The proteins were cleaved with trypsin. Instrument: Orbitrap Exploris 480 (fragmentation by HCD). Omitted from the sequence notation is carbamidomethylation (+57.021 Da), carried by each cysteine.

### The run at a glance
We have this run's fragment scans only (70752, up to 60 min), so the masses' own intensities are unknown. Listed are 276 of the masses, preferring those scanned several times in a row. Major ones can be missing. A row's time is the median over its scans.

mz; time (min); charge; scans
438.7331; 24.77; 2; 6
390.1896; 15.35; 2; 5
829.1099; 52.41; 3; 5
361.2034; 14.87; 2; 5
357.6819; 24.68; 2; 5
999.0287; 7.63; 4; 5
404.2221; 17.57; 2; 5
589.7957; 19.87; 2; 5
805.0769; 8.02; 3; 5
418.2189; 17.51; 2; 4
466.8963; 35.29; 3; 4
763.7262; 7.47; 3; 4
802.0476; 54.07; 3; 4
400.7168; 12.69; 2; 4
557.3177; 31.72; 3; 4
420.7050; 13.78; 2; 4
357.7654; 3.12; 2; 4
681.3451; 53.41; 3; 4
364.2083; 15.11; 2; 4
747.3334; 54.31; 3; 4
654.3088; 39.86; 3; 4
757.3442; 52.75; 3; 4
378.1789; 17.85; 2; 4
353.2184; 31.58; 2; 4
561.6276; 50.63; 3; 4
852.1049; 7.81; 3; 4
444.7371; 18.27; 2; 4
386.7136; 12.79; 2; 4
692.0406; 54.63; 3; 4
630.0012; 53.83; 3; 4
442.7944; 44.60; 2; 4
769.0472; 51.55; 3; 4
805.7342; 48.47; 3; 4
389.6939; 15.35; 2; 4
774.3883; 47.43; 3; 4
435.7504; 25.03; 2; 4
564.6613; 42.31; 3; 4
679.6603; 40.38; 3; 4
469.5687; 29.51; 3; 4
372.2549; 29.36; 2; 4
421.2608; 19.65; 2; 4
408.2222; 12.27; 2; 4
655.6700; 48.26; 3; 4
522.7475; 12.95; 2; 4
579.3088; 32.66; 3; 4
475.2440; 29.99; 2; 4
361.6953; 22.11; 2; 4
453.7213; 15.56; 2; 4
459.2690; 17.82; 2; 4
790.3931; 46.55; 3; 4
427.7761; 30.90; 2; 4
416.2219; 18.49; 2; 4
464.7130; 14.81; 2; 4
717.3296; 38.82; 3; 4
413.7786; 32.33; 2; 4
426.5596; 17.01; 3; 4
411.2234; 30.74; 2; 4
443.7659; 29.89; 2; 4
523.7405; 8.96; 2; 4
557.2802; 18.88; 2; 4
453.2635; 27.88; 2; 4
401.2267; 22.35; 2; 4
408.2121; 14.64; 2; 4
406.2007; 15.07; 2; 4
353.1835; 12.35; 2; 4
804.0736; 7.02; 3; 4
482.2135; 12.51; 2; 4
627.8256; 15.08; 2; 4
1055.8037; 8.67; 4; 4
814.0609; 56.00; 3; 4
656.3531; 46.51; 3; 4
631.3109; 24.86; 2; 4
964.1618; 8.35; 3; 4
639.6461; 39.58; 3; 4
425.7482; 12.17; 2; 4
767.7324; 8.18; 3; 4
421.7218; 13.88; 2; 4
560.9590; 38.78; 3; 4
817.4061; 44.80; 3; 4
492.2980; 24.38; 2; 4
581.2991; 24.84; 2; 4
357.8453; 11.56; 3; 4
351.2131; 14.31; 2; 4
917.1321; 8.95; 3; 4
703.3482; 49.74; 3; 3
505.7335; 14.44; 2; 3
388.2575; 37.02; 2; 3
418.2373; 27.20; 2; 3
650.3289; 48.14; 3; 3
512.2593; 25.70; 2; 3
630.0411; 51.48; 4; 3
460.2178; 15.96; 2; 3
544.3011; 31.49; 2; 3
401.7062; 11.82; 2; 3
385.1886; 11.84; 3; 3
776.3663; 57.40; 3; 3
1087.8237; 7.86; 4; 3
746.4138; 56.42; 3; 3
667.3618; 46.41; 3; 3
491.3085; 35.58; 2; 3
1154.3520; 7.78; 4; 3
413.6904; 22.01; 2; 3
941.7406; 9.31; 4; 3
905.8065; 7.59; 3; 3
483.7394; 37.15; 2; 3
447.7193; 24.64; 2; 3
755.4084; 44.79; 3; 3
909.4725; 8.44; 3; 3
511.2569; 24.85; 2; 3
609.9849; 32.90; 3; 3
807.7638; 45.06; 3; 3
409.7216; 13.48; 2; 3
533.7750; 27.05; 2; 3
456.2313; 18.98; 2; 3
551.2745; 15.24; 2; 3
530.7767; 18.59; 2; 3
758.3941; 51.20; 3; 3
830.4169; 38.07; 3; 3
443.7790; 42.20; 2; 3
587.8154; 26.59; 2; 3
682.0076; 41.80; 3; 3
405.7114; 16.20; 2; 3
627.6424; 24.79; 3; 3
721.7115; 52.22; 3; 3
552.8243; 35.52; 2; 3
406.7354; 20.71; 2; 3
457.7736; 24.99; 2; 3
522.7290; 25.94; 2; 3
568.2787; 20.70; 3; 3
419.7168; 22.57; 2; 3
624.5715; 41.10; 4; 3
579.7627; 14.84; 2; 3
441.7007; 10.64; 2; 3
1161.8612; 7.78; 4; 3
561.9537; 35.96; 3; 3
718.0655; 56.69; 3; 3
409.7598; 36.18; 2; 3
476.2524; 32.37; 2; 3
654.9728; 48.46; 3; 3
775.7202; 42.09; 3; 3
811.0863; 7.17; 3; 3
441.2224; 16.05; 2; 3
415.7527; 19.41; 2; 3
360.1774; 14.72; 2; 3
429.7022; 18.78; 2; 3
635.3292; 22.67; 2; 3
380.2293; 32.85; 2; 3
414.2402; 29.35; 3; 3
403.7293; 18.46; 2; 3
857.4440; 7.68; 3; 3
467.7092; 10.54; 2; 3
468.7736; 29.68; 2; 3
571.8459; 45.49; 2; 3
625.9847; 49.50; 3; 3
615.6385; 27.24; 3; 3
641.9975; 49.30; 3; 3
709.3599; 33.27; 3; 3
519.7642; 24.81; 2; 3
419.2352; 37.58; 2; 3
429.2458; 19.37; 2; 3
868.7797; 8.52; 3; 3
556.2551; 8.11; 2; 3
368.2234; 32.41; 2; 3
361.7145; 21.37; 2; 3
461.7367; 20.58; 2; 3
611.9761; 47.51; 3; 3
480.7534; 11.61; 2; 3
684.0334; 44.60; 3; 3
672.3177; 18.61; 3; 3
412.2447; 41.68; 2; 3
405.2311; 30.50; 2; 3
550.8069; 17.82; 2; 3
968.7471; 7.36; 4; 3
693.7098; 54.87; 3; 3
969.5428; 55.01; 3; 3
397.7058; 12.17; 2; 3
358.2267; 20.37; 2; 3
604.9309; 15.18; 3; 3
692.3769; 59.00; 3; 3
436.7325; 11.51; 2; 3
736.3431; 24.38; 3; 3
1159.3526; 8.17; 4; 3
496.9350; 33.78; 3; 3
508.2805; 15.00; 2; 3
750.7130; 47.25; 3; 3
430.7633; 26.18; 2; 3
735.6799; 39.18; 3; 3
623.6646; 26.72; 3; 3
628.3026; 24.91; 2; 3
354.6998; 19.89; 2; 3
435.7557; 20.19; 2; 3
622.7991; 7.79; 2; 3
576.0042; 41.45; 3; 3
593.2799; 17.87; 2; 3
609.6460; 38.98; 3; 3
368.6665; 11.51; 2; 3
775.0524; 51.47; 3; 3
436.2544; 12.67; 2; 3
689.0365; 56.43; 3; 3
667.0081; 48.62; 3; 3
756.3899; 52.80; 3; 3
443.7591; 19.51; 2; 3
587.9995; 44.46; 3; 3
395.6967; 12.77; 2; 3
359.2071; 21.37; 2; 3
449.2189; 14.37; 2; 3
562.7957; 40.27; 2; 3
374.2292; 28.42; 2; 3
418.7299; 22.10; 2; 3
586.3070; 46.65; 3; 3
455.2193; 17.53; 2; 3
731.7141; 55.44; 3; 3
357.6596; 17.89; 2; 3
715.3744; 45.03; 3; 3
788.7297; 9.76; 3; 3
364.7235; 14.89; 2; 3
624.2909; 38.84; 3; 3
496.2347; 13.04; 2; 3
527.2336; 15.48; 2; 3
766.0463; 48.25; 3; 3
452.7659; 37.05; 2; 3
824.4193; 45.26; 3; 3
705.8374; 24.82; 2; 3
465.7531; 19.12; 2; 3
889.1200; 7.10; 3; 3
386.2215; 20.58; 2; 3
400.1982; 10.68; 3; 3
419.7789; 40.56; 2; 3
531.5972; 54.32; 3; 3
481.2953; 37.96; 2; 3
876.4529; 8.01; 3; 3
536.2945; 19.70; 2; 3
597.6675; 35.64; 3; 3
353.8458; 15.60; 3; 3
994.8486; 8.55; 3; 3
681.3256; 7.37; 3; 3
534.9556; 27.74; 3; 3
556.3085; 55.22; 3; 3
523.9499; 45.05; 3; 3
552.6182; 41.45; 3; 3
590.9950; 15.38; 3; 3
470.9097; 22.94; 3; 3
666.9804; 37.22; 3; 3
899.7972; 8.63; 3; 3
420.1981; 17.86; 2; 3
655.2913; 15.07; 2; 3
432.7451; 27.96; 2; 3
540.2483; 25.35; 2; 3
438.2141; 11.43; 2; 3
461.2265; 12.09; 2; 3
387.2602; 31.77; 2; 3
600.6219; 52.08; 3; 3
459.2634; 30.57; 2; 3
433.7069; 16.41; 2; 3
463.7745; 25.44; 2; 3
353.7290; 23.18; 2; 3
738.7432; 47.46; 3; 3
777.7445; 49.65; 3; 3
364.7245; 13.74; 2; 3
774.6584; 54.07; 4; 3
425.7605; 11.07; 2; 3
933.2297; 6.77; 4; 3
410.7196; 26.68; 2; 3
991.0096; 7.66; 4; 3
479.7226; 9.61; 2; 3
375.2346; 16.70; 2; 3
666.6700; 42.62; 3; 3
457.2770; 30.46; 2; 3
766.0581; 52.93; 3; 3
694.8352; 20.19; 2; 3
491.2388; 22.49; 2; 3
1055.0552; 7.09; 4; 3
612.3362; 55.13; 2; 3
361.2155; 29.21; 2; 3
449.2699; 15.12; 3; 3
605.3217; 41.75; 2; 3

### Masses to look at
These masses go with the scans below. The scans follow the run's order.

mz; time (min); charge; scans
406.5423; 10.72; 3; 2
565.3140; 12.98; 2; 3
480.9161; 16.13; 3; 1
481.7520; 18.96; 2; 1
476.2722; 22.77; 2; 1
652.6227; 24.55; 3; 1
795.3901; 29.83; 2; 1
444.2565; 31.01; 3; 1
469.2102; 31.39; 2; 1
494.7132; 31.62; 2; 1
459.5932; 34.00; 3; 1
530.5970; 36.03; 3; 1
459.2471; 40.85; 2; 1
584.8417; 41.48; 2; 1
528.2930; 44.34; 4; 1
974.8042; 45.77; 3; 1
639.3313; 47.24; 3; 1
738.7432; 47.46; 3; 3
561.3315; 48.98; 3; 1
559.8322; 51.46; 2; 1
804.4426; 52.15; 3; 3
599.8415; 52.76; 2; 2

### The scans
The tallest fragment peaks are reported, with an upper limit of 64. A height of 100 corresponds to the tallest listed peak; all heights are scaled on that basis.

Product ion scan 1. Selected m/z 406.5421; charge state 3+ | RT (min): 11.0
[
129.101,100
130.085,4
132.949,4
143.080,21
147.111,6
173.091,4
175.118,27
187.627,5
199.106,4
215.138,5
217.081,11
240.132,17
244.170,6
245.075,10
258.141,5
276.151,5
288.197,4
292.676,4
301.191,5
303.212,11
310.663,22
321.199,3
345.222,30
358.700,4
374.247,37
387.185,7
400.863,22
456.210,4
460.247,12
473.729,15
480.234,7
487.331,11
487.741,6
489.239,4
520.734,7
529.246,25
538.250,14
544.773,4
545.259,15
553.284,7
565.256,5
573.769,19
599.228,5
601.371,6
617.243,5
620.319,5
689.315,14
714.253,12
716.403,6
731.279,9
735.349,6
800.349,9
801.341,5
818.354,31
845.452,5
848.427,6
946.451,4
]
Matched peaks: 175.118 is y1 +R, 303.212 is y2 +K, 374.247 is y3 +A, 187.627 is y3^2+, 487.331 is y4 +L, 244.170 is y4^2+, 601.371 is y5 +N, 301.191 is y5^2+, 716.403 is y6 +D, 358.700 is y6^2+, 845.452 is y7 +E, 487.741 is y8^2+ +E, 545.259 is y9^2+ +D, 617.243 is b5, 731.279 is b6 +N, 292.676 is y5-NH3^2+, 599.228 is b5-H2O, 714.253 is b6-NH3, 400.863 is precursor-NH3^3+
Candidates:
* KDEEDNLAKR (firm)

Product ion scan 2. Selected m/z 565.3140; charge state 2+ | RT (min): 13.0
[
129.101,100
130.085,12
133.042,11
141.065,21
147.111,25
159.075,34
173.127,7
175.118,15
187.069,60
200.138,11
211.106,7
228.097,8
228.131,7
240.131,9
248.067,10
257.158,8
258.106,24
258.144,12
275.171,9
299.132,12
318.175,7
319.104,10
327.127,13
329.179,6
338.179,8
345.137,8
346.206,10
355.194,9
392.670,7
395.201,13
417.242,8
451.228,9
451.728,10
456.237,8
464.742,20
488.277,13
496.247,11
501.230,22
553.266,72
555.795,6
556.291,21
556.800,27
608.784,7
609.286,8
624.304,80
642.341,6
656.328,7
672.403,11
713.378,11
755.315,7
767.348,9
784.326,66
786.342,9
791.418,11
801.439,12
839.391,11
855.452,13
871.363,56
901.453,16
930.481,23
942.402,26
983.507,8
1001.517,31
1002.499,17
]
Matched peaks: -
Candidates: none found

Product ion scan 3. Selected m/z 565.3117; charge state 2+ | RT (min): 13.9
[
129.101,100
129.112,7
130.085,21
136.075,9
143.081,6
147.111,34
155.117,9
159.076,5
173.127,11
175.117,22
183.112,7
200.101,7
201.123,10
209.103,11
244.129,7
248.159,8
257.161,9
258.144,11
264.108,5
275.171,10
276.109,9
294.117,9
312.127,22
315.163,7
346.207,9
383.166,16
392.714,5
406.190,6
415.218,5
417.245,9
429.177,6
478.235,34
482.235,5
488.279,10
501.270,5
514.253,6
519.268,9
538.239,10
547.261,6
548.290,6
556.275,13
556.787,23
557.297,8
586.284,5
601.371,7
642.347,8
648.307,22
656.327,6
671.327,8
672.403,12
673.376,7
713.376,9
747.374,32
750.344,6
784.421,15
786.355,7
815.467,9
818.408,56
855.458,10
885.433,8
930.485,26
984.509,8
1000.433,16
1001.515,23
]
Matched peaks: 147.111 is y1 +K, 275.171 is y2 +Q, 346.207 is y3 +A, 417.245 is y4 +A, 488.279 is y5 +A, 601.371 is y6 +L, 672.403 is y7 +A, 815.467 is y8 +E[+14.0157], 930.485 is y9 +D, 1001.515 is y10 +A, 501.270 is y10^2+, 315.163 is b3 +KAD, 642.347 is b6 +E[+14.0157]AL, 713.376 is b7 +A, 784.421 is b8 +A, 392.714 is b8^2+, 855.458 is b9 +A, 129.101 is y1-H2O, 130.085 is y1-NH3, 257.161 is y2-H2O, 258.144 is y2-NH3, 984.509 is y10-NH3, 183.112 is b2-NH3
Candidates:
* KADE[+14.0157]ALAAAQK (good)
* KAD[+14.0157]EALAAAQK (speculative)
Localization is not certain.

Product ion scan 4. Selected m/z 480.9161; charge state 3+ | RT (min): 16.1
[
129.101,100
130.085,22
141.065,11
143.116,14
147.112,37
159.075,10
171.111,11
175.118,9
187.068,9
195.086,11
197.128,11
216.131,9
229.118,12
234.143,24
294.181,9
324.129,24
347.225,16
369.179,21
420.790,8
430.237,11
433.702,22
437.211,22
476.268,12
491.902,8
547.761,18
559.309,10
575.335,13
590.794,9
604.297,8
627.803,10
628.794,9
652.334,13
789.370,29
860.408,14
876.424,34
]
Matched peaks: 147.112 is y1 +K, 234.143 is y2 +S, 347.225 is y3 +L, 476.268 is y4 +E, 575.335 is y5 +V, 876.424 is y8 +GDE, 559.309 is y10^2+ +IK, 652.334 is y12^2+ +GE, 195.086 is b2 +HG, 324.129 is b3 +E, 437.211 is b4 +I, 369.179 is b7^2+ +KGD, 433.702 is b8^2+ +E, 547.761 is b10^2+ +VE, 604.297 is b11^2+ +L, 129.101 is y1-H2O, 130.085 is y1-NH3, 216.131 is y2-H2O, 229.118 is int. EV
Candidates:
* HGEIKGDEVELSK (firm)

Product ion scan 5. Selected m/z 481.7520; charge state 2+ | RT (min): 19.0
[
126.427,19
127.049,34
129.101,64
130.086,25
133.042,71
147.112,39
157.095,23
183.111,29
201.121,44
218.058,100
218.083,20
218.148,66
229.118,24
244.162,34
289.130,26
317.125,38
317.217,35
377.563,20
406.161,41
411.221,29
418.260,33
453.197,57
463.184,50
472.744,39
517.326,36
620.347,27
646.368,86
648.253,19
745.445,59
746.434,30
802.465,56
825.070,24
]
Matched peaks: 147.112 is y1 +K, 218.148 is y2 +A, 317.217 is y3 +V, 418.260 is y4 +T, 517.326 is y5 +V, 646.368 is y6 +E, 745.445 is y7 +V, 802.465 is y8 +G, 218.058 is b2 +CG, 317.125 is b3 +V, 129.101 is y1-H2O, 130.086 is y1-NH3, 201.121 is y2-NH3, 133.042 is a1, 289.130 is a3, 472.744 is precursor-H2O^2+, 157.095 is int. GV, 229.118 is int. VE
Candidates:
* CGVEVTVAK (firm)

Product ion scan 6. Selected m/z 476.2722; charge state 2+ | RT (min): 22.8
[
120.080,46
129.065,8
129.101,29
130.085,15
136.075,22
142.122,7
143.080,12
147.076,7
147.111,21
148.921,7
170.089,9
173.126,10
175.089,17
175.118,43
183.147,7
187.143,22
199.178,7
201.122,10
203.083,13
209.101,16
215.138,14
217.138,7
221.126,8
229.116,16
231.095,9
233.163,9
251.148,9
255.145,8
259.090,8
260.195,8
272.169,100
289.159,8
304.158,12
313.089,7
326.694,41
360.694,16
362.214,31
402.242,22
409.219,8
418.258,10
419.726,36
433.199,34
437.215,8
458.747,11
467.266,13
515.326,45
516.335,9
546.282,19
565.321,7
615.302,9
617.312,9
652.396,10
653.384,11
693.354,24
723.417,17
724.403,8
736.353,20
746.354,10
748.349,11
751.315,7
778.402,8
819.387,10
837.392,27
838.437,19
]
Matched peaks: 175.118 is y1 +R, 289.159 is y2 +N, 402.242 is y3 +L, 515.326 is y4 +L, 326.694 is y5^2+ +H, 723.417 is y6 +A, 362.214 is y6^2+, 838.437 is y7 +D, 419.726 is y7^2+, 229.116 is b2 +ID, 437.215 is b4 +AH, 201.122 is a2, 409.219 is a4, 467.266 is precursor-H2O^2+
Candidates:
* IDAHLLNR (firm)

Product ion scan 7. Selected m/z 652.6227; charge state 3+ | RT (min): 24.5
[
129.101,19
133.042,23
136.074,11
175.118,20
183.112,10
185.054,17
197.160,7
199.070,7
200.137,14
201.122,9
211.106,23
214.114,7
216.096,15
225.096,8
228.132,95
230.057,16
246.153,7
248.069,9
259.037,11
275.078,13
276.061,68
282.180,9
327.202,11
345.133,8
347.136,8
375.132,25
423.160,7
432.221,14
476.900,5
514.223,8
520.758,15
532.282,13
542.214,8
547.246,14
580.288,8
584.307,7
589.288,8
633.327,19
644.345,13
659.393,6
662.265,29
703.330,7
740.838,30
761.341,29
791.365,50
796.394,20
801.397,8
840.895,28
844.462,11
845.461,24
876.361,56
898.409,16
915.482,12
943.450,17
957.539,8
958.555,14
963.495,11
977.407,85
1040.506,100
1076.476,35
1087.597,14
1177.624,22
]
Matched peaks: 175.118 is y1 +R, 532.282 is y5, 633.327 is y6 +T, 796.394 is y7 +Y, 943.450 is y8 +F, 1040.506 is y9 +P, 520.758 is y9^2+, 589.288 is y10^2+ +H, 740.838 is y13^2+ +SES, 791.365 is y14^2+ +T, 840.895 is y15^2+ +V, 898.409 is y16^2+ +D, 276.061 is b2 +CD, 375.132 is b3 +V, 662.265 is b11^2+, 580.288 is y10-H2O^2+, 133.042 is a1, 248.069 is a2, 347.136 is a3, 183.112 is int. VT-H2O, 201.122 is int. VT, 225.096 is int. SH, 136.074 is immonium Y
Candidates:
* CDVTSESHPFYTGAQTR (firm)

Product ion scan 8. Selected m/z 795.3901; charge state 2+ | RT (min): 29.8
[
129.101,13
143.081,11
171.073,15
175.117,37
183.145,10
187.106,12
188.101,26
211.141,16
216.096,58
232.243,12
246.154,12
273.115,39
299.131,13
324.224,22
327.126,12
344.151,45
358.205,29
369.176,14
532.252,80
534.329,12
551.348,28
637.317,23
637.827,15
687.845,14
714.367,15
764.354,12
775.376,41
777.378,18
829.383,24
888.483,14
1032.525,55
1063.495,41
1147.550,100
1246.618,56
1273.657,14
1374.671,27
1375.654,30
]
Matched peaks: 175.117 is y1 +R, 775.376 is y7, 888.483 is y8 +L, 1032.525 is y10 +GS, 1147.550 is y11 +D, 1246.618 is y12 +V, 1374.671 is y14 +GA, 687.845 is y14^2+, 216.096 is b2 +NT, 273.115 is b3 +G, 344.151 is b4 +A, 327.126 is b4-NH3, 188.101 is a2, 143.081 is int. AA
Candidates:
* NTGAVDGSLSEEAALR (good)

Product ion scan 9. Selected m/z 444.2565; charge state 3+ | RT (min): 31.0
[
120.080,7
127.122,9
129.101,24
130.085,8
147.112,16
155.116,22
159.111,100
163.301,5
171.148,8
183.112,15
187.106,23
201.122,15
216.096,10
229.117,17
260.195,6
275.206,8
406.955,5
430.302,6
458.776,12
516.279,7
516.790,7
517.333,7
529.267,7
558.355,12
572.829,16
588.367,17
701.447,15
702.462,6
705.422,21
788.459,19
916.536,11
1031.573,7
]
Matched peaks: 147.112 is y1 +K, 275.206 is y2 +K, 517.333 is y4 +EI, 588.367 is y5 +A, 701.447 is y6 +L, 916.536 is y8 +SQ, 458.776 is y8^2+, 1031.573 is y9 +D, 516.279 is y9^2+, 572.829 is y10^2+ +L, 187.106 is b2 +SV, 129.101 is y1-H2O, 130.085 is y1-NH3, 159.111 is a2, 201.122 is int. LD-CO, 216.096 is int. SQ, 229.117 is int. LD
Candidates:
* SVLDSQLAEIKK (firm)

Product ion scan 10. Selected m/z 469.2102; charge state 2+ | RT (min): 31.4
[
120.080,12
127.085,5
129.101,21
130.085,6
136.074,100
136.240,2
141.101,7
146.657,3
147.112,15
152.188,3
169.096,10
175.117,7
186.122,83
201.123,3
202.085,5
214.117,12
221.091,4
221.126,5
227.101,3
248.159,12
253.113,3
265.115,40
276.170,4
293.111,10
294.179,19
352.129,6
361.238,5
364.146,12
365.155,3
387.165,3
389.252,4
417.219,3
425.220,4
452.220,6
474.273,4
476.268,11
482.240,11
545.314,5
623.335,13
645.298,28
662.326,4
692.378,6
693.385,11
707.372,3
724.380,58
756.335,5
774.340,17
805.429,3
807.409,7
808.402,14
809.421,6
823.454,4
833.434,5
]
Matched peaks: 147.112 is y1 +K, 294.179 is y2 +F, 425.220 is y3 +M, 482.240 is y4 +G, 645.298 is y5 +Y, 774.340 is y6 +E, 293.111 is b2 +YE, 129.101 is y1-H2O, 130.085 is y1-NH3, 276.170 is y2-H2O, 756.335 is y6-H2O, 265.115 is a2, 221.091 is int. YG, 352.129 is int. YGM, 120.080 is immonium F, 136.074 is immonium Y
Candidates:
* YEYGMFK (firm)

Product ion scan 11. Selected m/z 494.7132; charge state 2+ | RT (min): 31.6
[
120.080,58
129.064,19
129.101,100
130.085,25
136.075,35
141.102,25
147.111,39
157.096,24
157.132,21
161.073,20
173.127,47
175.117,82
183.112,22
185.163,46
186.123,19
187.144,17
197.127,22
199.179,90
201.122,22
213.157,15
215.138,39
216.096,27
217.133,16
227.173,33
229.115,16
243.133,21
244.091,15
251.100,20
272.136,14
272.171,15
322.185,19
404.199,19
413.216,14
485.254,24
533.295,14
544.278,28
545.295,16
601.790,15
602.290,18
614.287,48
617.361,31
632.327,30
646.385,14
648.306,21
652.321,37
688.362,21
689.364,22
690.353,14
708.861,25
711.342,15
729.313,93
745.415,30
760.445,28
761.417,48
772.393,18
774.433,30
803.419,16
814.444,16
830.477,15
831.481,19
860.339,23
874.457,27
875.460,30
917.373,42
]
Matched peaks: 175.117 is y1 +R, 322.185 is y2 +F, 614.287 is y4 +EY, 729.313 is y5 +D, 917.373 is y7 +GM, 129.064 is b2 +AG, 120.080 is immonium F, 136.075 is immonium Y
Candidates:
* AGMDEYFR (firm)

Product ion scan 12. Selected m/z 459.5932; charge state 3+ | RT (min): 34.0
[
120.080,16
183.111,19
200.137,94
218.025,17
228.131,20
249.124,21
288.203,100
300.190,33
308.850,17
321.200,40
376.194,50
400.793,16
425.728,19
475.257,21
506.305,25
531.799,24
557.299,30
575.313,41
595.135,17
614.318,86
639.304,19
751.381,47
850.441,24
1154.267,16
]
Matched peaks: 288.203 is y2 +LR, 557.299 is y5 +PGD, 614.318 is y6 +G, 751.381 is y7 +H, 376.194 is y7^2+, 850.441 is y8 +V, 425.728 is y8^2+, 475.257 is y9^2+ +V, 531.799 is y10^2+ +L, 575.313 is y11^2+ +S, 228.131 is b2 +NL, 200.137 is a2, 300.190 is int. SLV
Candidates:
* NLSLVVHGPGDLR (firm)

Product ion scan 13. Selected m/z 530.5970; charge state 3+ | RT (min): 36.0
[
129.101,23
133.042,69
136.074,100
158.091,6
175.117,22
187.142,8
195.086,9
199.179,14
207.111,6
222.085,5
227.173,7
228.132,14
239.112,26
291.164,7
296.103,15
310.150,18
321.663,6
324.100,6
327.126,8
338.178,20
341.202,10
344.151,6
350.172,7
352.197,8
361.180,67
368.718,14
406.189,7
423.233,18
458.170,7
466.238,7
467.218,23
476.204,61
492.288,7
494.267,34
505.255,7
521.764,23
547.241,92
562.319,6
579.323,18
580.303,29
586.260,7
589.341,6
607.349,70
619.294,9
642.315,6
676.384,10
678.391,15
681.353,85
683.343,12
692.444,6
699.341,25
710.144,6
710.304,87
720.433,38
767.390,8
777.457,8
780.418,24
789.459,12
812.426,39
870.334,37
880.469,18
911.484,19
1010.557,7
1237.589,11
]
Matched peaks: 175.117 is y1 +R, 361.180 is y3 +GE, 476.204 is y4 +D, 547.241 is y5 +A, 710.304 is y6 +Y, 870.334 is y7 +C, 310.150 is b3 +TAH, 423.233 is b4 +I, 494.267 is b5 +A, 607.349 is b6 +L, 720.433 is b7 +L, 880.469 is b8 +C, 158.091 is y1-NH3, 344.151 is y3-NH3, 589.341 is b6-H2O, 692.444 is a7, 199.179 is int. LL-CO, 227.173 is int. LL, 296.103 is int. CY-CO, 324.100 is int. CY, 133.042 is immonium C(cam), 136.074 is immonium Y
Candidates:
* TAHIALLCYADGER (firm)

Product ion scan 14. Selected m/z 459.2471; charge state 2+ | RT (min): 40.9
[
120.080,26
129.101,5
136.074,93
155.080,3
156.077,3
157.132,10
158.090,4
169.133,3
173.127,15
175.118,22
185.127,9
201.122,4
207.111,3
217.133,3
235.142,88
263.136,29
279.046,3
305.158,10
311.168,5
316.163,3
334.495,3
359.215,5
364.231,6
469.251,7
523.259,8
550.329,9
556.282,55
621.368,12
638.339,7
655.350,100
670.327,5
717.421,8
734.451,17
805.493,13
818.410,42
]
Matched peaks: 175.118 is y1 +R, 469.251 is y3 +FF, 556.282 is y4 +S, 655.350 is y5 +V, 818.410 is y6 +Y, 263.136 is b2 +VY, 158.090 is y1-NH3, 305.158 is y2-NH3, 235.142 is a2, 120.080 is immonium F, 136.074 is immonium Y
Candidates:
* VYVSFFR (firm)

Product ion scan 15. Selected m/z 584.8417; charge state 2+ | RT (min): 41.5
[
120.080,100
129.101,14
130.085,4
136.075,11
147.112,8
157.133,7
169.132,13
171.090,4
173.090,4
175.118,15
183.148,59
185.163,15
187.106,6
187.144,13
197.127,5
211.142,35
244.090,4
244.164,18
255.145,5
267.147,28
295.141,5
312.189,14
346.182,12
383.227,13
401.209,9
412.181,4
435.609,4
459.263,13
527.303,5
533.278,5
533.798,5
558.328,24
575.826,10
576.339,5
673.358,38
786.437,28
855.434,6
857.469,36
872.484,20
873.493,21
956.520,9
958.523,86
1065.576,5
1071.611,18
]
Matched peaks: 175.118 is y1 +R, 346.182 is y4 +GGG, 459.263 is y5 +L, 558.328 is y6 +V, 673.358 is y7 +D, 786.437 is y8 +I, 857.469 is y9 +A, 958.523 is y10 +T, 1071.611 is y11 +L, 211.142 is b2 +PL, 312.189 is b3 +T, 383.227 is b4 +A, 527.303 is y11-H2O^2+, 183.148 is a2, 575.826 is precursor-H2O^2+, 173.090 is int. TA
Candidates:
* PLTAIDVLGGGR (good)

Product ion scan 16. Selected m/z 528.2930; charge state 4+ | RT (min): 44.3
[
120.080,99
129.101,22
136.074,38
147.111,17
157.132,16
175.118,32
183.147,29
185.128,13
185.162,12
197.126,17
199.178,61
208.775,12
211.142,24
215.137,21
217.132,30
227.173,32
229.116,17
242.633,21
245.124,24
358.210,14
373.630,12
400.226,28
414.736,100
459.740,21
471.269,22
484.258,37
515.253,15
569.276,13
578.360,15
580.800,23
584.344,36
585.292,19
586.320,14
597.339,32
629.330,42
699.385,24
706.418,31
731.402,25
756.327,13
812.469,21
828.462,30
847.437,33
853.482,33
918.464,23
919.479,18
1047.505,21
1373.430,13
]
Matched peaks: 175.118 is y1 +R, 484.258 is y4 +HAT, 242.633 is y4^2+, 597.339 is y5 +L, 847.437 is y7 +SY, 918.464 is y8 +A, 459.740 is y8^2+, 1047.505 is y9 +E, 580.800 is y10^2+ +L, 629.330 is y11^2+ +P, 227.173 is b2 +LL, 578.360 is b5 +THL, 706.418 is b6 +Q, 853.482 is b7 +F, 515.253 is y9-H2O^2+, 199.178 is a2, 183.147 is int. PL-CO, 197.126 is int. LT-H2O, 211.142 is int. PL, 215.137 is int. LT, 217.132 is int. FP-CO, 245.124 is int. FP, 358.210 is int. FPL, 120.080 is immonium F, 136.074 is immonium Y
Candidates:
* LLTHLQFPLEASYLHATR (firm)

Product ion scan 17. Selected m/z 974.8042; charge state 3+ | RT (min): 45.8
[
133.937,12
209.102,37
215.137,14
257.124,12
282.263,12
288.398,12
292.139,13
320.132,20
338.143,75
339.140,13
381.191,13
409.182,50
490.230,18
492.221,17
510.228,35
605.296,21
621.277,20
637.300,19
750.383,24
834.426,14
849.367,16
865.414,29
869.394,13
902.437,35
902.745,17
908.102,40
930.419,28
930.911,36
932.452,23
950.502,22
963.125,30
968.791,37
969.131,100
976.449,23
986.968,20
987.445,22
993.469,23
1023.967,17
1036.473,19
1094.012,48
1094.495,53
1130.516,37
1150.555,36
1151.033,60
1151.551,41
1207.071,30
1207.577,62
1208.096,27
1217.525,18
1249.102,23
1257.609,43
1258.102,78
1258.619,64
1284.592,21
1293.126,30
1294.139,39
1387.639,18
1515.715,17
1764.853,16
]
Matched peaks: 490.230 is y4, 637.300 is y5 +F, 750.383 is y6 +L, 865.414 is y7 +D, 993.469 is y8 +Q, 1130.516 is y9 +H, 1387.639 is y11 +EQ, 1515.715 is y12 +Q, 930.419 is y15^2+ +SEQ, 986.968 is y16^2+ +L, 1036.473 is y17^2+ +V, 1094.012 is y18^2+ +D, 1150.555 is y19^2+ +L, 1207.071 is y20^2+ +L, 1257.609 is y21^2+ +T, 1293.126 is y22^2+ +A, 908.102 is y23^3+ +H, 338.143 is b3 +EAH, 409.182 is b4 +A, 510.228 is b5 +T, 950.502 is b9, 976.449 is y8-NH3, 621.277 is y10-NH3^2+, 1249.102 is y21-NH3^2+, 320.132 is b3-H2O, 492.221 is b5-H2O, 605.296 is b6-H2O, 1208.096 is b21-H2O^2+, 968.791 is precursor-H2O^3+, 969.131 is precursor-NH3^3+, 209.102 is int. AH, 215.137 is int. TL, 257.124 is int. QQ, 1207.577 is y20^2+ M+1, 1258.102 is y21^2+ M+1
Candidates:
* EAHATLLDVLSEQQEQHQDLFNSNR (firm)

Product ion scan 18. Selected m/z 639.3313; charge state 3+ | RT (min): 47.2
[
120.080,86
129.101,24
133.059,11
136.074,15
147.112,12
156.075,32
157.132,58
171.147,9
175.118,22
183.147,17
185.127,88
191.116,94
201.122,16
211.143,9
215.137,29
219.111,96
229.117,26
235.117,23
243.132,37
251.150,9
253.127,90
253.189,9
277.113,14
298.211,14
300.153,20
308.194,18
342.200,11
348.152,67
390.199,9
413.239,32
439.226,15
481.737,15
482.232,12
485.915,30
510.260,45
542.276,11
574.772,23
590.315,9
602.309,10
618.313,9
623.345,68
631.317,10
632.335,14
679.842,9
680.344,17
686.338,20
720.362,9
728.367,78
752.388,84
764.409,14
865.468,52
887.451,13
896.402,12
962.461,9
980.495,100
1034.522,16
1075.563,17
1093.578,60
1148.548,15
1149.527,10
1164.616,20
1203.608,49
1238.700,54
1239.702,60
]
Matched peaks: 156.075 is y1 +H, 253.127 is y2 +P, 1148.548 is y10, 574.772 is y10^2+, 631.317 is y11^2+ +L, 679.842 is y12^2+ +P, 728.367 is y13^2+ +P, 219.111 is b2 +AF, 348.152 is b3 +E, 865.468 is b8, 235.117 is y2-H2O, 191.116 is a2, 300.153 is int. DAL, 308.194 is int. LPP, 390.199 is int. FEL, 120.080 is immonium F, 136.074 is immonium Y
Candidates:
* AFELPPLPYAHDALQPH (firm)

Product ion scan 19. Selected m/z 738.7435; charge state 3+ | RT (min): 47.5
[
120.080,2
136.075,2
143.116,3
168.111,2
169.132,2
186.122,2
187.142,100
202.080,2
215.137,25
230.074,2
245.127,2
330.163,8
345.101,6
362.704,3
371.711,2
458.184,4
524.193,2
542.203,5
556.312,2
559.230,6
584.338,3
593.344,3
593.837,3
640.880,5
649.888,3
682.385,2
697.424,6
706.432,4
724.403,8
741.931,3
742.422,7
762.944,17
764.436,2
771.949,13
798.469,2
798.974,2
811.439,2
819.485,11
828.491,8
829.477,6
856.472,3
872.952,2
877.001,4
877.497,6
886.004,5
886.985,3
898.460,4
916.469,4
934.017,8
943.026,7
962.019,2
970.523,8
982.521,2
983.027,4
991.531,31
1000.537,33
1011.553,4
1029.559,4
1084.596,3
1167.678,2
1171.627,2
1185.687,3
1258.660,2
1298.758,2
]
Matched peaks: 1185.687 is y11, 1298.758 is y12 +L, 330.163 is b3 +TEV, 916.469 is b8, 1029.559 is b9 +L, 1167.678 is y11-H2O, 898.460 is b8-H2O, 1011.553 is b9-H2O
Candidates:
* TEVILSCLLSITDQVLLPSL (tentative)

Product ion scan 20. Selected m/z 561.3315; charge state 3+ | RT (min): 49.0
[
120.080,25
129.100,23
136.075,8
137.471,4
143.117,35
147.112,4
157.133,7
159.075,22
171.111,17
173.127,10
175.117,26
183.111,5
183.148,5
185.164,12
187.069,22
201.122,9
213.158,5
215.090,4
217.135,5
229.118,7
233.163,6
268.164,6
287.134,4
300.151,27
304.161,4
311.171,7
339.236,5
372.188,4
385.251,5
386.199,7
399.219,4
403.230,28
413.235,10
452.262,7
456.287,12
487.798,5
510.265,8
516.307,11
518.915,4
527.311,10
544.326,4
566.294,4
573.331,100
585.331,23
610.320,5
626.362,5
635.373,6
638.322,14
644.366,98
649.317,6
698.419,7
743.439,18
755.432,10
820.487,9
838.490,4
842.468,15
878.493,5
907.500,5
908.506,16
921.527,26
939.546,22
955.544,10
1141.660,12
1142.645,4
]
Matched peaks: 175.117 is y1 +R, 304.161 is y2 +E, 403.230 is y3 +V, 516.307 is y4 +I, 573.331 is y5 +G, 644.366 is y6 +A, 743.439 is y7 +V, 1141.660 is y11, 635.373 is y12^2+ +K, 187.069 is b2 +DA, 300.151 is b3 +L, 413.235 is b4 +L, 838.490 is b8, 939.546 is b9 +T, 287.134 is y2-NH3, 386.199 is y3-NH3, 626.362 is y6-H2O, 820.487 is b8-H2O, 921.527 is b9-H2O, 159.075 is a2, 143.117 is int. VA-CO, 171.111 is int. VA, 173.127 is int. LS-CO, 183.111 is int. LS-H2O, 185.164 is int. IV-CO, 201.122 is int. LS, 213.158 is int. IV, 229.118 is int. VE, 339.236 is int. LKP, 399.219 is int. PLST
Candidates:
* DALLKPLSTVAGIVER (firm)

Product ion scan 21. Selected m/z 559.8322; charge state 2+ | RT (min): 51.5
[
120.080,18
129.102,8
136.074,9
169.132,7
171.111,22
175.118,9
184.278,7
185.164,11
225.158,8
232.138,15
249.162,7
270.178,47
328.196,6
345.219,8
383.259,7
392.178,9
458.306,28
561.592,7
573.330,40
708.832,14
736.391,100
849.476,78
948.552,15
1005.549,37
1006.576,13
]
Matched peaks: 175.118 is y1 +R, 232.138 is y2 +G, 345.219 is y3 +L, 458.306 is y4 +L, 573.330 is y5 +D, 736.391 is y6 +Y, 849.476 is y7 +L, 948.552 is y8 +V, 1005.549 is y9 +G, 171.111 is b2 +LG, 270.178 is b3 +V, 383.259 is b4 +L, 328.196 is y3-NH3, 392.178 is int. LYD, 136.074 is immonium Y
Candidates:
* LGVLYDLLGR (firm)

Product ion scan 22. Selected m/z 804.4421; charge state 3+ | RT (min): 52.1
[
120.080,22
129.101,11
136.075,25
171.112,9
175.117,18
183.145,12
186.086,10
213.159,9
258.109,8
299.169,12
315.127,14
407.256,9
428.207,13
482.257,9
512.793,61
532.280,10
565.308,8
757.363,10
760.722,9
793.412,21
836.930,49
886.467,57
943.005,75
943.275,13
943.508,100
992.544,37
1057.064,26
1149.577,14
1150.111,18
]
Matched peaks: 175.117 is y1 +R, 512.793 is y9^2+, 793.412 is y14^2+, 836.930 is y15^2+ +S, 886.467 is y16^2+ +V, 943.005 is y17^2+ +I, 992.544 is y18^2+ +V, 1057.064 is y19^2+ +E, 1149.577 is y21^2+ +GQ, 171.112 is b2 +IG, 299.169 is b3 +Q, 428.207 is b4 +E, 186.086 is int. GQ, 213.159 is int. VI, 258.109 is int. QE, 315.127 is int. GQE, 120.080 is immonium F, 943.508 is y17^2+ M+1
Candidates:
* IGQEVIVSFLEGDPDRPIITGR (good)

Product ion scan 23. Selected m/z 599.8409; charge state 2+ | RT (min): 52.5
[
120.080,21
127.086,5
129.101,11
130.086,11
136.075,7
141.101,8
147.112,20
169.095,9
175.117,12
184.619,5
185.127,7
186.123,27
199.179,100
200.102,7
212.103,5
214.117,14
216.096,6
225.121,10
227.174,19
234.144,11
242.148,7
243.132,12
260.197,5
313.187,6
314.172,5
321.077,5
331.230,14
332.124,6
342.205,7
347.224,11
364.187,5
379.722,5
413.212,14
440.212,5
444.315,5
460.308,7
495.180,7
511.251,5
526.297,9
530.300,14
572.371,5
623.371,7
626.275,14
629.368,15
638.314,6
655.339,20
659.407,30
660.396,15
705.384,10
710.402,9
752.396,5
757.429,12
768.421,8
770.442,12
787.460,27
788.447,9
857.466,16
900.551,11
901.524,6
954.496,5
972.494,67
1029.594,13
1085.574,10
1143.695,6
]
Matched peaks: 147.112 is y1 +K, 234.144 is y2 +S, 347.224 is y3 +L, 460.308 is y4 +L, 623.371 is y5 +Y, 710.402 is y6 +S, 857.466 is y7 +F, 972.494 is y8 +D, 1085.574 is y9 +I, 227.174 is b2 +LI, 342.205 is b3 +D, 129.101 is y1-H2O, 130.086 is y1-NH3, 954.496 is y8-H2O, 199.179 is a2, 511.251 is int. FSYL, 120.080 is immonium F, 136.075 is immonium Y
Candidates:
* LIDFSYLLSK (firm)

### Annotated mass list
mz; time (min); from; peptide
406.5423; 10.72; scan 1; KDEEDNLAKR
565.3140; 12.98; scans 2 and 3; KADE[+14.0157]ALAAAQK (site uncertain)
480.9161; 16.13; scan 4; HGEIKGDEVELSK
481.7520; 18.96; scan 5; CGVEVTVAK
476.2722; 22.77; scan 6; IDAHLLNR
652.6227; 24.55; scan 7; CDVTSESHPFYTGAQTR
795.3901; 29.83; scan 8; NTGAVDGSLSEEAALR
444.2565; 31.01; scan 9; SVLDSQLAEIKK
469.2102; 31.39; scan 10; YEYGMFK
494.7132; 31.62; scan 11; AGMDEYFR
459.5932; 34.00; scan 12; NLSLVVHGPGDLR
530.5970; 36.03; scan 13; TAHIALLCYADGER
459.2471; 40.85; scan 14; VYVSFFR
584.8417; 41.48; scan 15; PLTAIDVLGGGR
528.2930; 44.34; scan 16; LLTHLQFPLEASYLHATR
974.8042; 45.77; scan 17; EAHATLLDVLSEQQEQHQDLFNSNR
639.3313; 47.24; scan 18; AFELPPLPYAHDALQPH
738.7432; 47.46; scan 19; TEVILSCLLSITDQVLLPSL (only a guess)
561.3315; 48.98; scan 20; DALLKPLSTVAGIVER
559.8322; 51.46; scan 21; LGVLYDLLGR
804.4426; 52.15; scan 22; IGQEVIVSFLEGDPDRPIITGR
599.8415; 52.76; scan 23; LIDFSYLLSK